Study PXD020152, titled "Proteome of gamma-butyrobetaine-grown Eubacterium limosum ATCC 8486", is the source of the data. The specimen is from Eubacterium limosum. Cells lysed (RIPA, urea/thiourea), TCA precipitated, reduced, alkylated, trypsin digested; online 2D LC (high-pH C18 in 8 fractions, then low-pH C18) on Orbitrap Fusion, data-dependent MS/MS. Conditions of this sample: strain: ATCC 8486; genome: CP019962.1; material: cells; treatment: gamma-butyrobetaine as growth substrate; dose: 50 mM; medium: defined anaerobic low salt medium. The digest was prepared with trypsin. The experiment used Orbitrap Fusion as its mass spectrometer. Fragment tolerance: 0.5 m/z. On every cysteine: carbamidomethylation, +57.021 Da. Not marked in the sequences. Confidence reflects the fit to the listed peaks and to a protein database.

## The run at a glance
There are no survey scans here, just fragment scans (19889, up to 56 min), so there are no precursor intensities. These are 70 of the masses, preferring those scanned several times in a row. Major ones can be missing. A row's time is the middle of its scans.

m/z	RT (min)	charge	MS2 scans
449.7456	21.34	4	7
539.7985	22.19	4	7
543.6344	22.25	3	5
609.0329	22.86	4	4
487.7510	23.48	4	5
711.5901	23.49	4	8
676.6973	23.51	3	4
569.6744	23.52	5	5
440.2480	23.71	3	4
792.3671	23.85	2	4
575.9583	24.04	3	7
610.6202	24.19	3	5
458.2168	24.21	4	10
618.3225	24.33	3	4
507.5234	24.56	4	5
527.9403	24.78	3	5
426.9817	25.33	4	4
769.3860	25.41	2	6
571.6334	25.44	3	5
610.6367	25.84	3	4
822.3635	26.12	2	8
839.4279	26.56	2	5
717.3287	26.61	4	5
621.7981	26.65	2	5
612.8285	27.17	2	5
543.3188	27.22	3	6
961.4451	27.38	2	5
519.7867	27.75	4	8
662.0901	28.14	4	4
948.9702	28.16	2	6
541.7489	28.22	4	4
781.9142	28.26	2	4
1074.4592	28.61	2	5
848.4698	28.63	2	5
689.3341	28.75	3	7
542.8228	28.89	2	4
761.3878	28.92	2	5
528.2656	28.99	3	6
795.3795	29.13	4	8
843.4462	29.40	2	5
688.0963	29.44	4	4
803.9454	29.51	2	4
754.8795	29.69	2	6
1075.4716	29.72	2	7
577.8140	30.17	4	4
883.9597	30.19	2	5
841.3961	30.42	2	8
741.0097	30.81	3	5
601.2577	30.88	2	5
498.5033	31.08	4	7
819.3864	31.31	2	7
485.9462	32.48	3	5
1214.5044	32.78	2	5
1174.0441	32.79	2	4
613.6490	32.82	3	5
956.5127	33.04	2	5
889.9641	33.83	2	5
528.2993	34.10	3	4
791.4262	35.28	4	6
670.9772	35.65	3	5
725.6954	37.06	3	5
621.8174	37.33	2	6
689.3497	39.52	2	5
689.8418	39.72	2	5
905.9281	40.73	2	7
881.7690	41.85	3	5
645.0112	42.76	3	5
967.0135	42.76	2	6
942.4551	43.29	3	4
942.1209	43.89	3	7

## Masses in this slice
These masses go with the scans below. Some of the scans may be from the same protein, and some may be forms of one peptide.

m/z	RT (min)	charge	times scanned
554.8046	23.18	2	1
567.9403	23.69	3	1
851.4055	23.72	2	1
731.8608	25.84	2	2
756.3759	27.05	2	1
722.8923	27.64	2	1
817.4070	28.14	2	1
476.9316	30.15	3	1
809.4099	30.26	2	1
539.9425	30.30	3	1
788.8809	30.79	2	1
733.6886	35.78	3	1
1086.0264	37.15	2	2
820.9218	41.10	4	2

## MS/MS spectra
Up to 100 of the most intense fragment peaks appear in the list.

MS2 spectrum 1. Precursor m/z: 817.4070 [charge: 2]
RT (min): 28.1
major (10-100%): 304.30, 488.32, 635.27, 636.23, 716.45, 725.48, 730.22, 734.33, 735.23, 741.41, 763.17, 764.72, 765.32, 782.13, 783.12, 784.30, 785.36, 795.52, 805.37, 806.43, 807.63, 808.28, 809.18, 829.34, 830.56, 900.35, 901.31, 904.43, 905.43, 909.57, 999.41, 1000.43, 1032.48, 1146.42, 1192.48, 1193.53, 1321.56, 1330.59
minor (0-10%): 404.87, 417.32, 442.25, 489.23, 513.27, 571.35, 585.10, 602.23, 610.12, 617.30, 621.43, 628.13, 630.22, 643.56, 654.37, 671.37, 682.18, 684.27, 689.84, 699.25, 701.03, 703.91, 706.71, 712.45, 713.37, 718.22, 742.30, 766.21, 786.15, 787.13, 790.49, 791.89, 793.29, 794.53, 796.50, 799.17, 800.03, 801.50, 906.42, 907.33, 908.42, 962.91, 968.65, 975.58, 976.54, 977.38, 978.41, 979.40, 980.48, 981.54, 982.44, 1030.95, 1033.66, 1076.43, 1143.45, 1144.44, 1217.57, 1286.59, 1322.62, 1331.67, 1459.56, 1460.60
Top hit: IAQECGAVAVM(ox)ALER (99%)
Fragment annotation: y2 = 304.30, y3 = 417.32, b4 = 442.25, y4 or y9++ = 488.32, b5-NH3 = 585.10, b5 = 602.23, y5-H2O = 617.30, y5 = 635.27, y5 M+1 = 636.23, y13-H2O++ or y6-H2O = 716.45, y13++ = 725.48, b7 = 730.22, y6 = 734.33, y6 M+1 = 735.23, y7 = 805.37, y7 M+1 = 806.43, parent-H2O++ = 808.28, b8 = 829.34, b9 = 900.35, b9 M+1 = 901.31, y8 = 904.43, y8 M+1 = 905.43, y9 = 975.58, y9 M+1 = 976.54, b10-NH3 = 982.44, b10 = 999.41, b10 M+1 = 1000.43, y10 = 1032.48, y10 M+1 = 1033.66, b11 = 1146.42, y11 = 1192.48, y11 M+1 = 1193.53, b12 = 1217.57, y12 = 1321.56, y12 M+1 = 1322.62, b13 = 1330.59, b13 M+1 = 1331.67, b14 = 1459.56

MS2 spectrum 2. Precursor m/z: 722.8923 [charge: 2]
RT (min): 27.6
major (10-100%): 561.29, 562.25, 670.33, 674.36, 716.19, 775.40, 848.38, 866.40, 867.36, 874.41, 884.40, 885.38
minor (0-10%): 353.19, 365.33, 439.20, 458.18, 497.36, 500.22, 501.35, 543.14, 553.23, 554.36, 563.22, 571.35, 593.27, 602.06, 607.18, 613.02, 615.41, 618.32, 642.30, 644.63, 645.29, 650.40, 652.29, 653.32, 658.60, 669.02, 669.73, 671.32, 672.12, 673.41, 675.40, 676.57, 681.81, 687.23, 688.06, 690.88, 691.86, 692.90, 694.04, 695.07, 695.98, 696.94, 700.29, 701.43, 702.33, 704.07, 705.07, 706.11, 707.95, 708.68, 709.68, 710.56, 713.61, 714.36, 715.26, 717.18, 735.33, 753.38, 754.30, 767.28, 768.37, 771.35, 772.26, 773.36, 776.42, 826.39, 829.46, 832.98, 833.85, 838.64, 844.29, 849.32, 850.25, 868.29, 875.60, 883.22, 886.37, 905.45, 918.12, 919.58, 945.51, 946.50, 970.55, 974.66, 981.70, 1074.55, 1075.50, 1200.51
Top hit: EIQEAVTIPVM(ox)AK (99%)
Fragment annotation: b4 = 500.22, b5-H2O = 553.23, b5-H2O M+1 = 554.36, y5 = 561.29, y5 M+1 = 562.25, b5 = 571.35, a6 = 642.30, b6-H2O = 652.29, b6 = 670.33, b6 M+1 = 671.32, y6 = 674.36, y6 M+1 = 675.40, b7-H2O = 753.38, b7 = 771.35, b7 M+1 = 772.26, y7 = 775.40, y7 M+1 = 776.42, b8-H2O = 866.40, b8-H2O M+1 = 867.36, y8 = 874.41, y8 M+1 = 875.60, b8 = 884.40, b8 M+1 = 885.38, y9 = 945.51, y9 M+1 = 946.50, y10 = 1074.55

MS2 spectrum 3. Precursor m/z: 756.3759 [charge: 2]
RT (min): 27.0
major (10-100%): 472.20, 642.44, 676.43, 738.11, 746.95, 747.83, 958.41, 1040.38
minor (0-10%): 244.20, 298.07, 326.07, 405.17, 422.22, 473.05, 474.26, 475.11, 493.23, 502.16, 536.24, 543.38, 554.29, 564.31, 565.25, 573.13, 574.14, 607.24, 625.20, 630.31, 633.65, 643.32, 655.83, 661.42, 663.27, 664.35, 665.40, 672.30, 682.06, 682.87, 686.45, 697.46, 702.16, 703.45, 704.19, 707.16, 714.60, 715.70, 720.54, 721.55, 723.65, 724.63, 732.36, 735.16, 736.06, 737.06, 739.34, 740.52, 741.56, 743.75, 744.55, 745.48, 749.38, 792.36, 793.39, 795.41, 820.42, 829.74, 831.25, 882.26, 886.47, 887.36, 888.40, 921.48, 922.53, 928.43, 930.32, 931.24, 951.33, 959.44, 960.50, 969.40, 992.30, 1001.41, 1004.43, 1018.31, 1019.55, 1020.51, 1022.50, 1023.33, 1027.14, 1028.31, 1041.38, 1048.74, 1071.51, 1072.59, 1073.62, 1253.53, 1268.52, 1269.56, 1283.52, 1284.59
Top hit: EVPDIAEQSAPMPK (99%)
Fragment annotation: y2 = 244.20, b3 = 326.07, y4 = 472.20, y4 M+1 = 473.05, y5 = 543.38, b5 = 554.29, b6-H2O = 607.24, b6 = 625.20, y6 = 630.31, y12++ = 642.44, parent-H2O++ = 746.95, b8 = 882.26, y8 = 887.36, y8 M+1 = 888.40, b9-H2O = 951.33, y9 = 958.41, y9 M+1 = 959.44, b9 = 969.40, b10-H2O = 1022.50, b10 = 1040.38, b10 M+1 = 1041.38, y10 = 1071.51, y10 M+1 = 1072.59, b12 = 1268.52, b12 M+1 = 1269.56, y12 = 1283.52, y12 M+1 = 1284.59

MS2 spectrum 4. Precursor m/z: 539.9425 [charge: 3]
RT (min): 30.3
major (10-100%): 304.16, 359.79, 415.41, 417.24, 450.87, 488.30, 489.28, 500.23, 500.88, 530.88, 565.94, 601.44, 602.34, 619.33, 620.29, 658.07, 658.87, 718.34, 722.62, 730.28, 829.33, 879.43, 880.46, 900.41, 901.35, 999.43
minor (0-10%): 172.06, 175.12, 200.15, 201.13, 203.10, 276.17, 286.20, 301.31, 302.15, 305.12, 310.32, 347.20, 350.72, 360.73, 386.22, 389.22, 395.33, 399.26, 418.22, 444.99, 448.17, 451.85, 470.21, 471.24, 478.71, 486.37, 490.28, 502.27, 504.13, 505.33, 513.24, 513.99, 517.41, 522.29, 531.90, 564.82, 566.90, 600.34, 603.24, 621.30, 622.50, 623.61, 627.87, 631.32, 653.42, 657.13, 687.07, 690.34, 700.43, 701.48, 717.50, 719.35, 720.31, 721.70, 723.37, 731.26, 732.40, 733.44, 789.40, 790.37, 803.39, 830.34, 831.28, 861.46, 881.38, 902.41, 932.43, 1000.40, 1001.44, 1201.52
Compared with scan 1, the neutral mass is about 15.99 Da lighter. Recurring here: that scan's b7, b8, b9, b10, y2 and y3. Shifted by that mass, divided by the ion's charge: scan 1's b12 to 1201.52, y5 to 619.33, y6 to 718.34, y7 to 789.40, y13++ to 717.50.
Top hit: IAQECGAVAVMALER (99%)
Fragment annotation: y1 = 175.12, y2-H2O = 286.20, y2 = 304.16, y5++ = 310.32, y6++ = 359.79, y7++ = 395.33, y3-H2O = 399.26, b8++ = 415.41, y3 = 417.24, y3 M+1 = 418.22, y8++ = 444.99, b9++ = 450.87, y4-H2O = 470.21, y4-H2O M+1 = 471.24, y4 = 488.30, y4 M+1 = 489.28, b10++ = 500.23, b11++ = 565.94, b12++ = 601.44, y5 = 619.33, y5 M+1 = 620.29, a6 = 631.32, b13++ = 658.07, y6-H2O = 700.43, y6-H2O M+1 = 701.48, y13++ = 717.50, y6 = 718.34, y6 M+1 = 719.35, b14++ = 722.62, b7 = 730.28, b7 M+1 = 731.26, y7 = 789.40, y7 M+1 = 790.37, b8 = 829.33, b8 M+1 = 830.34, b9 = 900.41, b9 M+1 = 901.35, b10 = 999.43, b10 M+1 = 1000.40, b12 = 1201.52

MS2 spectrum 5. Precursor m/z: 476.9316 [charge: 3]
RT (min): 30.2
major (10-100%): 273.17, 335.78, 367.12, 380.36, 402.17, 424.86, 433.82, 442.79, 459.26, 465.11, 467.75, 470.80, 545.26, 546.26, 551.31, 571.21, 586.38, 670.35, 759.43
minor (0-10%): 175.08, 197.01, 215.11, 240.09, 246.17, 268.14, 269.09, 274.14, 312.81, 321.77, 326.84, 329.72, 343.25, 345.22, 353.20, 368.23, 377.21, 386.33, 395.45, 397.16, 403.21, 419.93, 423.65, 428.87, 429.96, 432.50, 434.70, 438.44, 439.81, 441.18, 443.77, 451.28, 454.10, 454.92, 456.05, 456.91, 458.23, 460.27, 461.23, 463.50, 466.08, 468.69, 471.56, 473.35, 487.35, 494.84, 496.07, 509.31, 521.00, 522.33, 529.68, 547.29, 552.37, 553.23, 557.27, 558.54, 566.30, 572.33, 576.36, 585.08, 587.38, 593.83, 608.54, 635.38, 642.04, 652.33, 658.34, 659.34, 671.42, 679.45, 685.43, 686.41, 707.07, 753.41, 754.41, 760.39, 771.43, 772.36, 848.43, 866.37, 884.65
Against scan 2, the neutral mass is about 16.00 Da lighter. Recurring here: that scan's b5, b6 and b7. Moved by the same mass: that scan's y5 to 545.26, y6 to 658.34, y7 to 759.43.
Top hit: EIQEAVTIPVMAK (99%)
Fragment annotation: y5++ = 273.17, b6++ = 335.78, y7++ = 380.36, b8-H2O++ = 433.82, b8++ = 442.79, y9++ = 465.11, y5 = 545.26, y5 M+1 = 546.26, b5 = 571.21, b5 M+1 = 572.33, y6 = 658.34, b6 = 670.35, b6 M+1 = 671.42, y7 = 759.43, y7 M+1 = 760.39, b7 = 771.43

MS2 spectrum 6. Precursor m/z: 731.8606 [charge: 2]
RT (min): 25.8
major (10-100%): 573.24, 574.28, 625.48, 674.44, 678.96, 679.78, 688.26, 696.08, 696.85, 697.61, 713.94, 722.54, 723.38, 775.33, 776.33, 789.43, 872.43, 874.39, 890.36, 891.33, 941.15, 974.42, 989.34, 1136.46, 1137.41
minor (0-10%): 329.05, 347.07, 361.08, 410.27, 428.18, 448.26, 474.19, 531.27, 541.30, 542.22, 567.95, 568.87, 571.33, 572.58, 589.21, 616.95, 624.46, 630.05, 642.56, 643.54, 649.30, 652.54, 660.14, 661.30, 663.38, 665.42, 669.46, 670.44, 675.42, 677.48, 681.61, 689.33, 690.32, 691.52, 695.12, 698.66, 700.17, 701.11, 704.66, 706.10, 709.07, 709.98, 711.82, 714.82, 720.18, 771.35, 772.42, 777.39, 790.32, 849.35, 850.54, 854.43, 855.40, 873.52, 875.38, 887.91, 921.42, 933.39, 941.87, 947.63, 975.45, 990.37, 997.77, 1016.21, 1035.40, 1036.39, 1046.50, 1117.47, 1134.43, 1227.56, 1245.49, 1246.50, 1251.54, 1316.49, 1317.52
Top hit: GGVIM(ox)DVTTPEEAK (99%)
Fragment annotation: y3 = 347.07, b5 = 474.19, y5 = 573.24, y5 M+1 = 574.28, b6 = 589.21, y11++ = 625.48, y6 = 674.44, y6 M+1 = 675.42, b7 = 688.26, b7 M+1 = 689.33, b8-H2O = 771.35, b8-H2O M+1 = 772.42, y7 = 775.33, y7 M+1 = 776.33, b8 = 789.43, b8 M+1 = 790.32, b9-H2O = 872.43, b9-H2O M+1 = 873.52, y8 = 874.39, y8 M+1 = 875.38, b9 = 890.36, b9 M+1 = 891.33, y9 = 989.34, y9 M+1 = 990.37, y10 = 1136.46, y10 M+1 = 1137.41, b12-H2O = 1227.56, b12 = 1245.49, b12 M+1 = 1246.50, b13 = 1316.49, b13 M+1 = 1317.52

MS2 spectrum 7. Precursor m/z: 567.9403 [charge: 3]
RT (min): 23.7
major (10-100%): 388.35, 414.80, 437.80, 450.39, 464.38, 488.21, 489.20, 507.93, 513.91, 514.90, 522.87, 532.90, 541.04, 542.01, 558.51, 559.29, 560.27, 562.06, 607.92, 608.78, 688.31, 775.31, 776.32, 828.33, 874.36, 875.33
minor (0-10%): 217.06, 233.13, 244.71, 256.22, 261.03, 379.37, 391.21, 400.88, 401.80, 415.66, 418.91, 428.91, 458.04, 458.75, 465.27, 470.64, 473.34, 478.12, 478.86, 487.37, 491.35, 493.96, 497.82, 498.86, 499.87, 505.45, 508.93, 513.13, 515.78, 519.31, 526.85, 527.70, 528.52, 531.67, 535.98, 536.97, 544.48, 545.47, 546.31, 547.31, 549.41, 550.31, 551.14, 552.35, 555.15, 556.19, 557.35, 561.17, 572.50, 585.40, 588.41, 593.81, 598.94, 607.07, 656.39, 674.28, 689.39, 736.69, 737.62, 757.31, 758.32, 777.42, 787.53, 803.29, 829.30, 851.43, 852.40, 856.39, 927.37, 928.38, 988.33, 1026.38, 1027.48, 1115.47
Top hit: FAHAACVAVSEAPSER (99%)
Fragment annotation: y7++ = 388.35, y3 = 391.21, b8++ = 414.80, y8-H2O++ = 428.91, y8++ = 437.80, b9++ = 464.38, y9++ = 473.34, y4 = 488.21, y4 M+1 = 489.20, b10-H2O++ = 498.86, b10++ = 507.93, y10-H2O++ = 513.91, y10++ = 522.87, y5 = 559.29, y5 M+1 = 560.27, parent-H2O+++ = 562.06, b12-H2O++ = 598.94, b12++ = 607.92, y6 = 688.31, y6 M+1 = 689.39, y7 = 775.31, y7 M+1 = 776.32, b8 = 828.33, y8 = 874.36, y8 M+1 = 875.33, b9 = 927.37

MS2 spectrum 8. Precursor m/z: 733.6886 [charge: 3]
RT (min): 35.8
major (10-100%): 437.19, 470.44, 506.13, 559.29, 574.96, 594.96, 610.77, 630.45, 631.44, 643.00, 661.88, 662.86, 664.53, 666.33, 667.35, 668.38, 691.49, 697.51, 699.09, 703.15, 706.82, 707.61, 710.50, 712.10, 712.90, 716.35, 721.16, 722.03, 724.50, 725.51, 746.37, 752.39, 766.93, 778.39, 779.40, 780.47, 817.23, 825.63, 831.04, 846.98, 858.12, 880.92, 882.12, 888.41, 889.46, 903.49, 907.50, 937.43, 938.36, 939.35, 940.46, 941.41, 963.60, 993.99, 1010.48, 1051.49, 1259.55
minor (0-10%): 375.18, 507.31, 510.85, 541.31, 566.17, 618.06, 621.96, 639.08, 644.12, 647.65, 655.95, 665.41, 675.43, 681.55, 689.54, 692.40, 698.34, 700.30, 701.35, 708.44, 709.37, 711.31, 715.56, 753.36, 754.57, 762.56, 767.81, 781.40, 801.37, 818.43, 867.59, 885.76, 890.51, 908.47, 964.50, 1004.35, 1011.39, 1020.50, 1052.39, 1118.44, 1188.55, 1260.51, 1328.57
Top hit: FTNEFIDAIQNQNNIDFR (90%)
Fragment annotation: y3 = 437.19, y8++ = 510.85, y9++ = 574.96, y5 = 664.53, y5 M+1 = 665.41, y12++ = 724.50, b6 = 752.39, b6 M+1 = 753.36, y6 = 778.39, b14++ = 825.63, b7 = 867.59, y7-H2O = 888.41, b16++ = 939.35, y8 = 1020.50, b9 = 1051.49, b9 M+1 = 1052.39

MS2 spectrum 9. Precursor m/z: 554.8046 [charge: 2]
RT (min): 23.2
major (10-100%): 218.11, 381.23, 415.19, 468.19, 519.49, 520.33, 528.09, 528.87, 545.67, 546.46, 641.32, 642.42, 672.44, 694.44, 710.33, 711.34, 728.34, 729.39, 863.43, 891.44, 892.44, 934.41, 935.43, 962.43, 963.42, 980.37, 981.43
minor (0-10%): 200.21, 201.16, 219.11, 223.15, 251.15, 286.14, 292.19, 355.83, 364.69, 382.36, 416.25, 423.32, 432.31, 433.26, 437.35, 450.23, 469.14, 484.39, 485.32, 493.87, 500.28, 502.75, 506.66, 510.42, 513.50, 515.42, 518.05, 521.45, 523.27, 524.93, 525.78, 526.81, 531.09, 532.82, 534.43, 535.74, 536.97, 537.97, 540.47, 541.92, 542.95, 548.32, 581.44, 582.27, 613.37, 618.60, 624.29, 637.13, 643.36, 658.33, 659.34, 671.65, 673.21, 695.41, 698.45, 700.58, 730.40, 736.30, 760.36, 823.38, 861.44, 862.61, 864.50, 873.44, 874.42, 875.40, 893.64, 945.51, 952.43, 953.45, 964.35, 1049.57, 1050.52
Top hit: REELISYAK (99%)
Fragment annotation: y2 = 218.11, b2 = 286.14, y3 = 381.23, y3 M+1 = 382.36, b3 = 415.19, b3 M+1 = 416.25, y4-H2O = 450.23, y4 = 468.19, y4 M+1 = 469.14, parent-H2O++ = 545.67, a5 = 613.37, b5-NH3 = 624.29, b5 = 641.32, b5 M+1 = 642.42, y6 = 694.44, y6 M+1 = 695.41, b6-H2O = 710.33, b6 = 728.34, b6 M+1 = 729.39, y7 = 823.38, a7 = 863.43, b7-H2O = 873.44, b7 = 891.44, b7 M+1 = 892.44, y8-H2O = 934.41, b8-NH3 = 945.51, y8 = 952.43, y8 M+1 = 953.45, b8 = 962.43, b8 M+1 = 963.42

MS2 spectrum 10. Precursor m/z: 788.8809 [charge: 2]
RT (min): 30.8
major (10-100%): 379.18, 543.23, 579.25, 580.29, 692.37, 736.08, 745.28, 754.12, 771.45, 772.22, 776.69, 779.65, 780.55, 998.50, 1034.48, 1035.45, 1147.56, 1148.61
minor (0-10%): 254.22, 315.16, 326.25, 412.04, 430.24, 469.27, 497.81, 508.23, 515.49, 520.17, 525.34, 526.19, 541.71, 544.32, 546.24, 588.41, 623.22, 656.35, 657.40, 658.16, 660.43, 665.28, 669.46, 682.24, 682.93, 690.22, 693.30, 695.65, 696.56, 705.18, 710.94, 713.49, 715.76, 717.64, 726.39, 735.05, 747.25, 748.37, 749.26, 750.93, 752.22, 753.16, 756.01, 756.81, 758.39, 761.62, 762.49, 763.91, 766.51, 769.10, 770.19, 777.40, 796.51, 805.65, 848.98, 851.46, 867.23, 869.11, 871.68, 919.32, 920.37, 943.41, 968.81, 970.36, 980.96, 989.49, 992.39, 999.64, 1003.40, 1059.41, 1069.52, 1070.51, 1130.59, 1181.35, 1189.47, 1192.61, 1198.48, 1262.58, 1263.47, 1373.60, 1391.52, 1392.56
Top hit: unknown

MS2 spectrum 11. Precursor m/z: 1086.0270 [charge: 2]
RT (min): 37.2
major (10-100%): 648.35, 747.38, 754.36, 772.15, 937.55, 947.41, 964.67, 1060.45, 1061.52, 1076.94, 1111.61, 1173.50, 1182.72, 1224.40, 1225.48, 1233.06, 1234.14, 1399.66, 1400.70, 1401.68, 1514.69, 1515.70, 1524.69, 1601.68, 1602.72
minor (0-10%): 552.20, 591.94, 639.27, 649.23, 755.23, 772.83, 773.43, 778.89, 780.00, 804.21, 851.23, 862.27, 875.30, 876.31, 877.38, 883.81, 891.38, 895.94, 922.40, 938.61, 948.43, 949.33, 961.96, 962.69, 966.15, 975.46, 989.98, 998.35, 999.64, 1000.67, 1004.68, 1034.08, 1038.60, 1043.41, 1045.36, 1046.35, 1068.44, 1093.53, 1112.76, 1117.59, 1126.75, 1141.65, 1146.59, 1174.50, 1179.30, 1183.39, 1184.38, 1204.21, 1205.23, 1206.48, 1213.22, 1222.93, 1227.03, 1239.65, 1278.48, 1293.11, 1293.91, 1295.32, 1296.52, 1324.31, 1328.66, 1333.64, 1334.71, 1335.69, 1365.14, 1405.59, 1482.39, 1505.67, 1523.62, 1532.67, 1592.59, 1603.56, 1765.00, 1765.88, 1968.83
Top hit: ATAYYSDPEILAEVSEDLGK (99%)
Fragment annotation: b5-H2O = 552.20, b6-H2O = 639.27, y6 = 648.35, y6 M+1 = 649.23, y7 = 747.38, b7-H2O = 754.36, b7 = 772.15, b8-H2O = 851.23, y8 = 876.31, y9 = 947.41, y9 M+1 = 948.43, y17++ = 964.67, b9 = 998.35, y10-NH3 = 1043.41, y10 = 1060.45, y10 M+1 = 1061.52, parent-H2O++ = 1076.94, b10-H2O = 1093.53, y11 = 1173.50, y11 M+1 = 1174.50, b11-H2O = 1206.48, b11 = 1224.40, b11 M+1 = 1225.48, y13 = 1399.66, y13 M+1 = 1400.70, b14-H2O = 1505.67, y14 = 1514.69, y14 M+1 = 1515.70, b14 = 1523.62, b14 M+1 = 1524.69, b15-H2O = 1592.59, y15 = 1601.68

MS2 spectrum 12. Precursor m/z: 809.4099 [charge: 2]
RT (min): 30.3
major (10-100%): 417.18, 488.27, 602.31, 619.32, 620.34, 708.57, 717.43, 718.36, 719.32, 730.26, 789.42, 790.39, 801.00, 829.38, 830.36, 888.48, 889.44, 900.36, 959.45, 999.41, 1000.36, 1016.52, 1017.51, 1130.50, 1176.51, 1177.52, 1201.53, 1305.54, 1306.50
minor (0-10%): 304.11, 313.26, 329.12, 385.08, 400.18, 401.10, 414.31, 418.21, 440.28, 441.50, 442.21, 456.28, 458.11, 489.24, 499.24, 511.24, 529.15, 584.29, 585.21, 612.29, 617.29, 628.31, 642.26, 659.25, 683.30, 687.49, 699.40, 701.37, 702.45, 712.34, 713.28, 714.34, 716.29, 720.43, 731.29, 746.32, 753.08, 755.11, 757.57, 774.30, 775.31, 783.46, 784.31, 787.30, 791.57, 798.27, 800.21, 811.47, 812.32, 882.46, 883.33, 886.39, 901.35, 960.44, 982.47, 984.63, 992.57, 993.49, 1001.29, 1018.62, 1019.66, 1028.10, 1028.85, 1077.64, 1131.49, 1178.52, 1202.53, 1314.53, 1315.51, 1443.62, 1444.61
The same neutral mass as scan 4, at another charge and at about the same time. The peaks in common include scan 4's b12, y2, y3, y4, y5, y6, y7 and y13++.
Top hit: IAQECGAVAVMALER (99%)
Fragment annotation: y2 = 304.11, b3 = 313.26, y3-NH3 = 400.18, y3 = 417.18, y3 M+1 = 418.21, b4 = 442.21, y4 = 488.27, y4 M+1 = 489.24, b5-H2O = 584.29, b5 or y5-NH3 = 602.31, y5 = 619.32, y5 M+1 = 620.34, b6-NH3 = 642.26, b6 = 659.25, y6-NH3 = 701.37, b7-H2O = 712.34, b7-NH3 = 713.28, b7-NH3 M+1 = 714.34, y13++ = 717.43, y6 = 718.36, y6 M+1 = 719.32, b7 = 730.26, b7 M+1 = 731.29, y14++ = 753.08, y7 = 789.42, y7 M+1 = 790.39, b8-H2O = 811.47, b8-NH3 = 812.32, b8 = 829.38, b8 M+1 = 830.36, b9-H2O = 882.46, b9-NH3 = 883.33, y8 = 888.48, y8 M+1 = 889.44, b9 = 900.36, b9 M+1 = 901.35, y9 = 959.45, y9 M+1 = 960.44, b10-NH3 = 982.47, b10 = 999.41, b10 M+1 = 1000.36, y10 = 1016.52, y10 M+1 = 1017.51, b11 = 1130.50, b11 M+1 = 1131.49, y11 = 1176.51, y11 M+1 = 1177.52, b12 = 1201.53, b12 M+1 = 1202.53, y12 = 1305.54, y12 M+1 = 1306.50, b13 = 1314.53, b13 M+1 = 1315.51, b14 = 1443.62, b14 M+1 = 1444.61

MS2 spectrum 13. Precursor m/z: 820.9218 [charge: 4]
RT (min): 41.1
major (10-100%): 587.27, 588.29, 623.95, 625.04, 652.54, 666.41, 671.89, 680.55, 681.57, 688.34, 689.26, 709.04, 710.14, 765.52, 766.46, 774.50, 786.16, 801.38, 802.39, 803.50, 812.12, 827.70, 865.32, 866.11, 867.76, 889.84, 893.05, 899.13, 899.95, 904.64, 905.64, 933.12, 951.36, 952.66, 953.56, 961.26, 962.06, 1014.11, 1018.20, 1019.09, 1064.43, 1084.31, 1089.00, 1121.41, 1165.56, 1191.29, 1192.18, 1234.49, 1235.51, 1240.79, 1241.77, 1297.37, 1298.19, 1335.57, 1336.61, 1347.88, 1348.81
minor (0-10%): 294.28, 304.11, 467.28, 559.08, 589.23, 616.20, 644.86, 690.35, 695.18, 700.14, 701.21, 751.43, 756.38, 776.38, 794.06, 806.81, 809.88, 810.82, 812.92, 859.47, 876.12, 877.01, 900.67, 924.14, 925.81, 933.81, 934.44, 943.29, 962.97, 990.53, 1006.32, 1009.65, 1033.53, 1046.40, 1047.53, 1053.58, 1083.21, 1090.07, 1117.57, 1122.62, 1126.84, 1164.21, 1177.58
Top hit: IGHIAEAQILEALGIDYIDESEVLTPADER (99%)
Fragment annotation: y5++ = 294.28, y2 = 304.11, b9++ = 467.28, y5 = 587.27, y5 M+1 = 588.29, b12++ = 623.95, b13++ = 680.55, y6 = 688.34, y6 M+1 = 689.26, b14++ = 709.04, b15-H2O++ = 756.38, b15++ = 765.52, y7 = 801.38, b17++ = 904.64, y16++ = 933.12, b18++ or y17++ = 961.26, y18++ = 1018.20, b10 = 1046.40, b10 M+1 = 1047.53, y19++ = 1053.58, b20++ = 1083.21, b21++ = 1126.84, b22++ = 1191.29, b23++ = 1240.79, b24++ = 1297.37, b25++ = 1347.88

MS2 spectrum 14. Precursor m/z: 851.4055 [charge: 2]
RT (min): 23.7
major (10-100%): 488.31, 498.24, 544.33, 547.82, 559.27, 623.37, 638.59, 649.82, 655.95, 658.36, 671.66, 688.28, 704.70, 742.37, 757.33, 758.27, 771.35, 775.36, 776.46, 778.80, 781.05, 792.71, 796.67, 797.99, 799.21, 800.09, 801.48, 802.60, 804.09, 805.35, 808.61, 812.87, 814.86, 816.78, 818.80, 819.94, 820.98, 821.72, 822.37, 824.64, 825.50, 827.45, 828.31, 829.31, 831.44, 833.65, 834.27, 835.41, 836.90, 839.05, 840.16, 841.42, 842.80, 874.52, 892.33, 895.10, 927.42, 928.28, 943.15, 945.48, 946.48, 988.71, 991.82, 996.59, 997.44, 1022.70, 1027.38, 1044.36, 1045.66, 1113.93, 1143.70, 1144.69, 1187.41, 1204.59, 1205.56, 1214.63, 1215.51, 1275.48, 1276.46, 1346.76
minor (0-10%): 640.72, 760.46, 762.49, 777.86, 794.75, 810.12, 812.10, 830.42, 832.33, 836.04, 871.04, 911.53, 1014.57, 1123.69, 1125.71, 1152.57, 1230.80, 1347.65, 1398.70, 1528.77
Same neutral mass as scan 7, at another charge and at about the same time. The peaks in common include that scan's b9, y4, y5, y6, y7 and y8.
Top hit: FAHAACVAVSEAPSER (99%)
Fragment annotation: y4 = 488.31, b5 = 498.24, y5 = 559.27, b6 = 658.36, y6 = 688.28, y14++ = 742.37, b7 = 757.33, b7 M+1 = 758.27, y7 = 775.36, y15++ = 777.86, y8 = 874.52, b9 = 927.42, b9 M+1 = 928.28, y9 = 945.48, y9 M+1 = 946.48, b10 = 1014.57, y11 = 1204.59, y11 M+1 = 1205.56, b12 = 1214.63, b12 M+1 = 1215.51, y12 = 1275.48, y12 M+1 = 1276.46, y13 = 1346.76, y13 M+1 = 1347.65, b14 = 1398.70

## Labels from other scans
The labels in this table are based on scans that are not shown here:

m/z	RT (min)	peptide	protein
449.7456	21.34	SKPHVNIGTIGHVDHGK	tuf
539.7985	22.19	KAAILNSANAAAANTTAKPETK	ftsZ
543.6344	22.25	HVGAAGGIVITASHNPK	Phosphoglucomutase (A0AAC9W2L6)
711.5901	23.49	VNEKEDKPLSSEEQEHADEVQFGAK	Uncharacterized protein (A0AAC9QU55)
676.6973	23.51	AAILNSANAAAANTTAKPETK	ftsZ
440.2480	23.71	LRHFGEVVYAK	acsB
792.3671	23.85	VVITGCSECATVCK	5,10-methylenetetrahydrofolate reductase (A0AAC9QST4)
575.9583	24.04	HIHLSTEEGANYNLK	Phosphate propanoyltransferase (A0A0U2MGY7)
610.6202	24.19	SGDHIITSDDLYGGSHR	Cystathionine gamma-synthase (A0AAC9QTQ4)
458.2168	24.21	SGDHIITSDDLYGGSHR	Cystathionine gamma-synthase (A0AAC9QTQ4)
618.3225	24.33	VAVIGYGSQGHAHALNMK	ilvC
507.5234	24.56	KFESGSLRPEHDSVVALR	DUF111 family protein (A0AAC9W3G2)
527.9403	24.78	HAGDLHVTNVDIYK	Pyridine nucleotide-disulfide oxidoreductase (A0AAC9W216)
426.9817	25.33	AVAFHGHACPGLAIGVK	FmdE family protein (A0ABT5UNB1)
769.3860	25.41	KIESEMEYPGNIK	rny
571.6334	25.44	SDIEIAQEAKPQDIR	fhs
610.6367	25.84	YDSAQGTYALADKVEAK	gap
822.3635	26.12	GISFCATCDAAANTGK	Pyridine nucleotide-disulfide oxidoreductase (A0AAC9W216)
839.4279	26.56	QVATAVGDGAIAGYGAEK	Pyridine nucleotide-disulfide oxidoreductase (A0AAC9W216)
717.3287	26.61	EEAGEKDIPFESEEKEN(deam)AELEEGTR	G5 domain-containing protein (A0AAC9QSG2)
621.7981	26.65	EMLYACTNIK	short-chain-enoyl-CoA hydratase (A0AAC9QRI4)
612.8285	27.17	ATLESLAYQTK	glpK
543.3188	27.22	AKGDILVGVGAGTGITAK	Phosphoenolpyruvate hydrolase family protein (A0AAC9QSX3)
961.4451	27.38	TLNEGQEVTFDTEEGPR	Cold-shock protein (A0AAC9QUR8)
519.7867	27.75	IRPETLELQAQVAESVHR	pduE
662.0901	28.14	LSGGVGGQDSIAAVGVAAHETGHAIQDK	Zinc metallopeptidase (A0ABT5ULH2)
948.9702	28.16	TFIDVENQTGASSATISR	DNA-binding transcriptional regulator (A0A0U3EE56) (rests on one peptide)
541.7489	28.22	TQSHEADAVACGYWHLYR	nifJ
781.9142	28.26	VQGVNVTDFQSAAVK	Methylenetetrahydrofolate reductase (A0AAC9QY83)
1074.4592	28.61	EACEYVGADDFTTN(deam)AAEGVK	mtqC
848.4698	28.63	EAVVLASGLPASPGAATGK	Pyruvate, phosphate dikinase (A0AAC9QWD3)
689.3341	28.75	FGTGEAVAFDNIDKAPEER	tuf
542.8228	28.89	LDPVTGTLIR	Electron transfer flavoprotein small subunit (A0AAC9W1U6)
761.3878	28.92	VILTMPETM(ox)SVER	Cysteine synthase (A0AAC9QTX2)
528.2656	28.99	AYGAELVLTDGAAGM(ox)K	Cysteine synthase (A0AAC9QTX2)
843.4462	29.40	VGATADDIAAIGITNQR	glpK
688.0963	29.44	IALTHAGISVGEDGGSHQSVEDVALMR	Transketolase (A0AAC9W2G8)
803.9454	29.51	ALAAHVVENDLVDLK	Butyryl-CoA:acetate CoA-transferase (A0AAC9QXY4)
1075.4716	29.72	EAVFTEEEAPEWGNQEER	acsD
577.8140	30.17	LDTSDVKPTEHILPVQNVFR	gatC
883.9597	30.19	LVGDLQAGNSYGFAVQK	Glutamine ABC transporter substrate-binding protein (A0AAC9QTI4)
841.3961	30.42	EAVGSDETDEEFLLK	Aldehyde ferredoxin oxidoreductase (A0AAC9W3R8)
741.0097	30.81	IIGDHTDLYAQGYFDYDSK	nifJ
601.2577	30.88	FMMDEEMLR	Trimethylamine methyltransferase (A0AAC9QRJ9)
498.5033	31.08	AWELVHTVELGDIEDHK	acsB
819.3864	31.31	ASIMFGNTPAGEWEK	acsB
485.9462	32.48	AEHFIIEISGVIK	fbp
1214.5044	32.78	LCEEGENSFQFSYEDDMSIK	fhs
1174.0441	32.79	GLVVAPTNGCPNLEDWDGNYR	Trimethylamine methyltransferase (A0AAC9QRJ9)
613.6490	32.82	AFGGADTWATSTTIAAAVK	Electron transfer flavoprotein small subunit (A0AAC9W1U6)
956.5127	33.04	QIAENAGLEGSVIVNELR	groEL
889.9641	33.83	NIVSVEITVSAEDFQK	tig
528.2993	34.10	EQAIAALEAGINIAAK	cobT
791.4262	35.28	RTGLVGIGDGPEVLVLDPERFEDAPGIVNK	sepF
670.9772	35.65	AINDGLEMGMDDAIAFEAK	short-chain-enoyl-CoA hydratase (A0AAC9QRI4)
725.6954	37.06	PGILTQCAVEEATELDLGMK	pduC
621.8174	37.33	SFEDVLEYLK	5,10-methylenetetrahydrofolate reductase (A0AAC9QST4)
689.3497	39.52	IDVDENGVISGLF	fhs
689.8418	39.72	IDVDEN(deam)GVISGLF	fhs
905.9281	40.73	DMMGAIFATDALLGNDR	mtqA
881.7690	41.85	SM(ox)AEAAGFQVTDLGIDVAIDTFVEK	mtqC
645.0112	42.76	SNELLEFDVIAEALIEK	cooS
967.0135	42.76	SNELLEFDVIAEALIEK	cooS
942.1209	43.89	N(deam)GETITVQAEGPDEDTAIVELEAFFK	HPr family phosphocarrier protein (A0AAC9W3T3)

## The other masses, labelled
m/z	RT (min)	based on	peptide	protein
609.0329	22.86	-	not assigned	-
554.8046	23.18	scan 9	REELISYAK	pdxS
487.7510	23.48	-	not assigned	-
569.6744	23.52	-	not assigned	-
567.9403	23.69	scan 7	FAHAACVAVSEAPSER	dnaA
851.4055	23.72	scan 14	FAHAACVAVSEAPSER	dnaA
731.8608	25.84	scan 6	GGVIM(ox)DVTTPEEAK	pdxS
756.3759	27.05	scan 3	EVPDIAEQSAPMPK	dnaA
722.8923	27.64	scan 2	EIQEAVTIPVM(ox)AK	pdxS
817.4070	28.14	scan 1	IAQECGAVAVM(ox)ALER	pdxS
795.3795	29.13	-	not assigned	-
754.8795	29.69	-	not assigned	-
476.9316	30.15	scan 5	EIQEAVTIPVMAK	pdxS
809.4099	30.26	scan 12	IAQECGAVAVMALER	pdxS
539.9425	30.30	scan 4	IAQECGAVAVMALER	pdxS
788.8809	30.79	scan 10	not assigned	-
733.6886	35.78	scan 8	FTNEFIDAIQNQNNIDFR	dnaA
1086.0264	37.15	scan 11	ATAYYSDPEILAEVSEDLGK	pdxS
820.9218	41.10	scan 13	IGHIAEAQILEALGIDYIDESEVLTPADER	pdxS
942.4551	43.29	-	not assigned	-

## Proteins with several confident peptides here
- Scans 1, 2, 4, 5, 6, 9, 11, 12 and 13: 6 peptides of Pyridoxal 5'-phosphate synthase subunit PdxS (pdxS, A0AAC9W1Z8). These scans cover residues 15-43, 65-77, 80-109, 175-183 and 250-269 of its 290 residues.
- Scans 3, 7, 8 and 14: 3 peptides of Chromosomal replication initiator protein DnaA (dnaA, A0ABT5UTZ1). These scans cover residues 85-98, 129-144 and 186-203 of its 449 residues.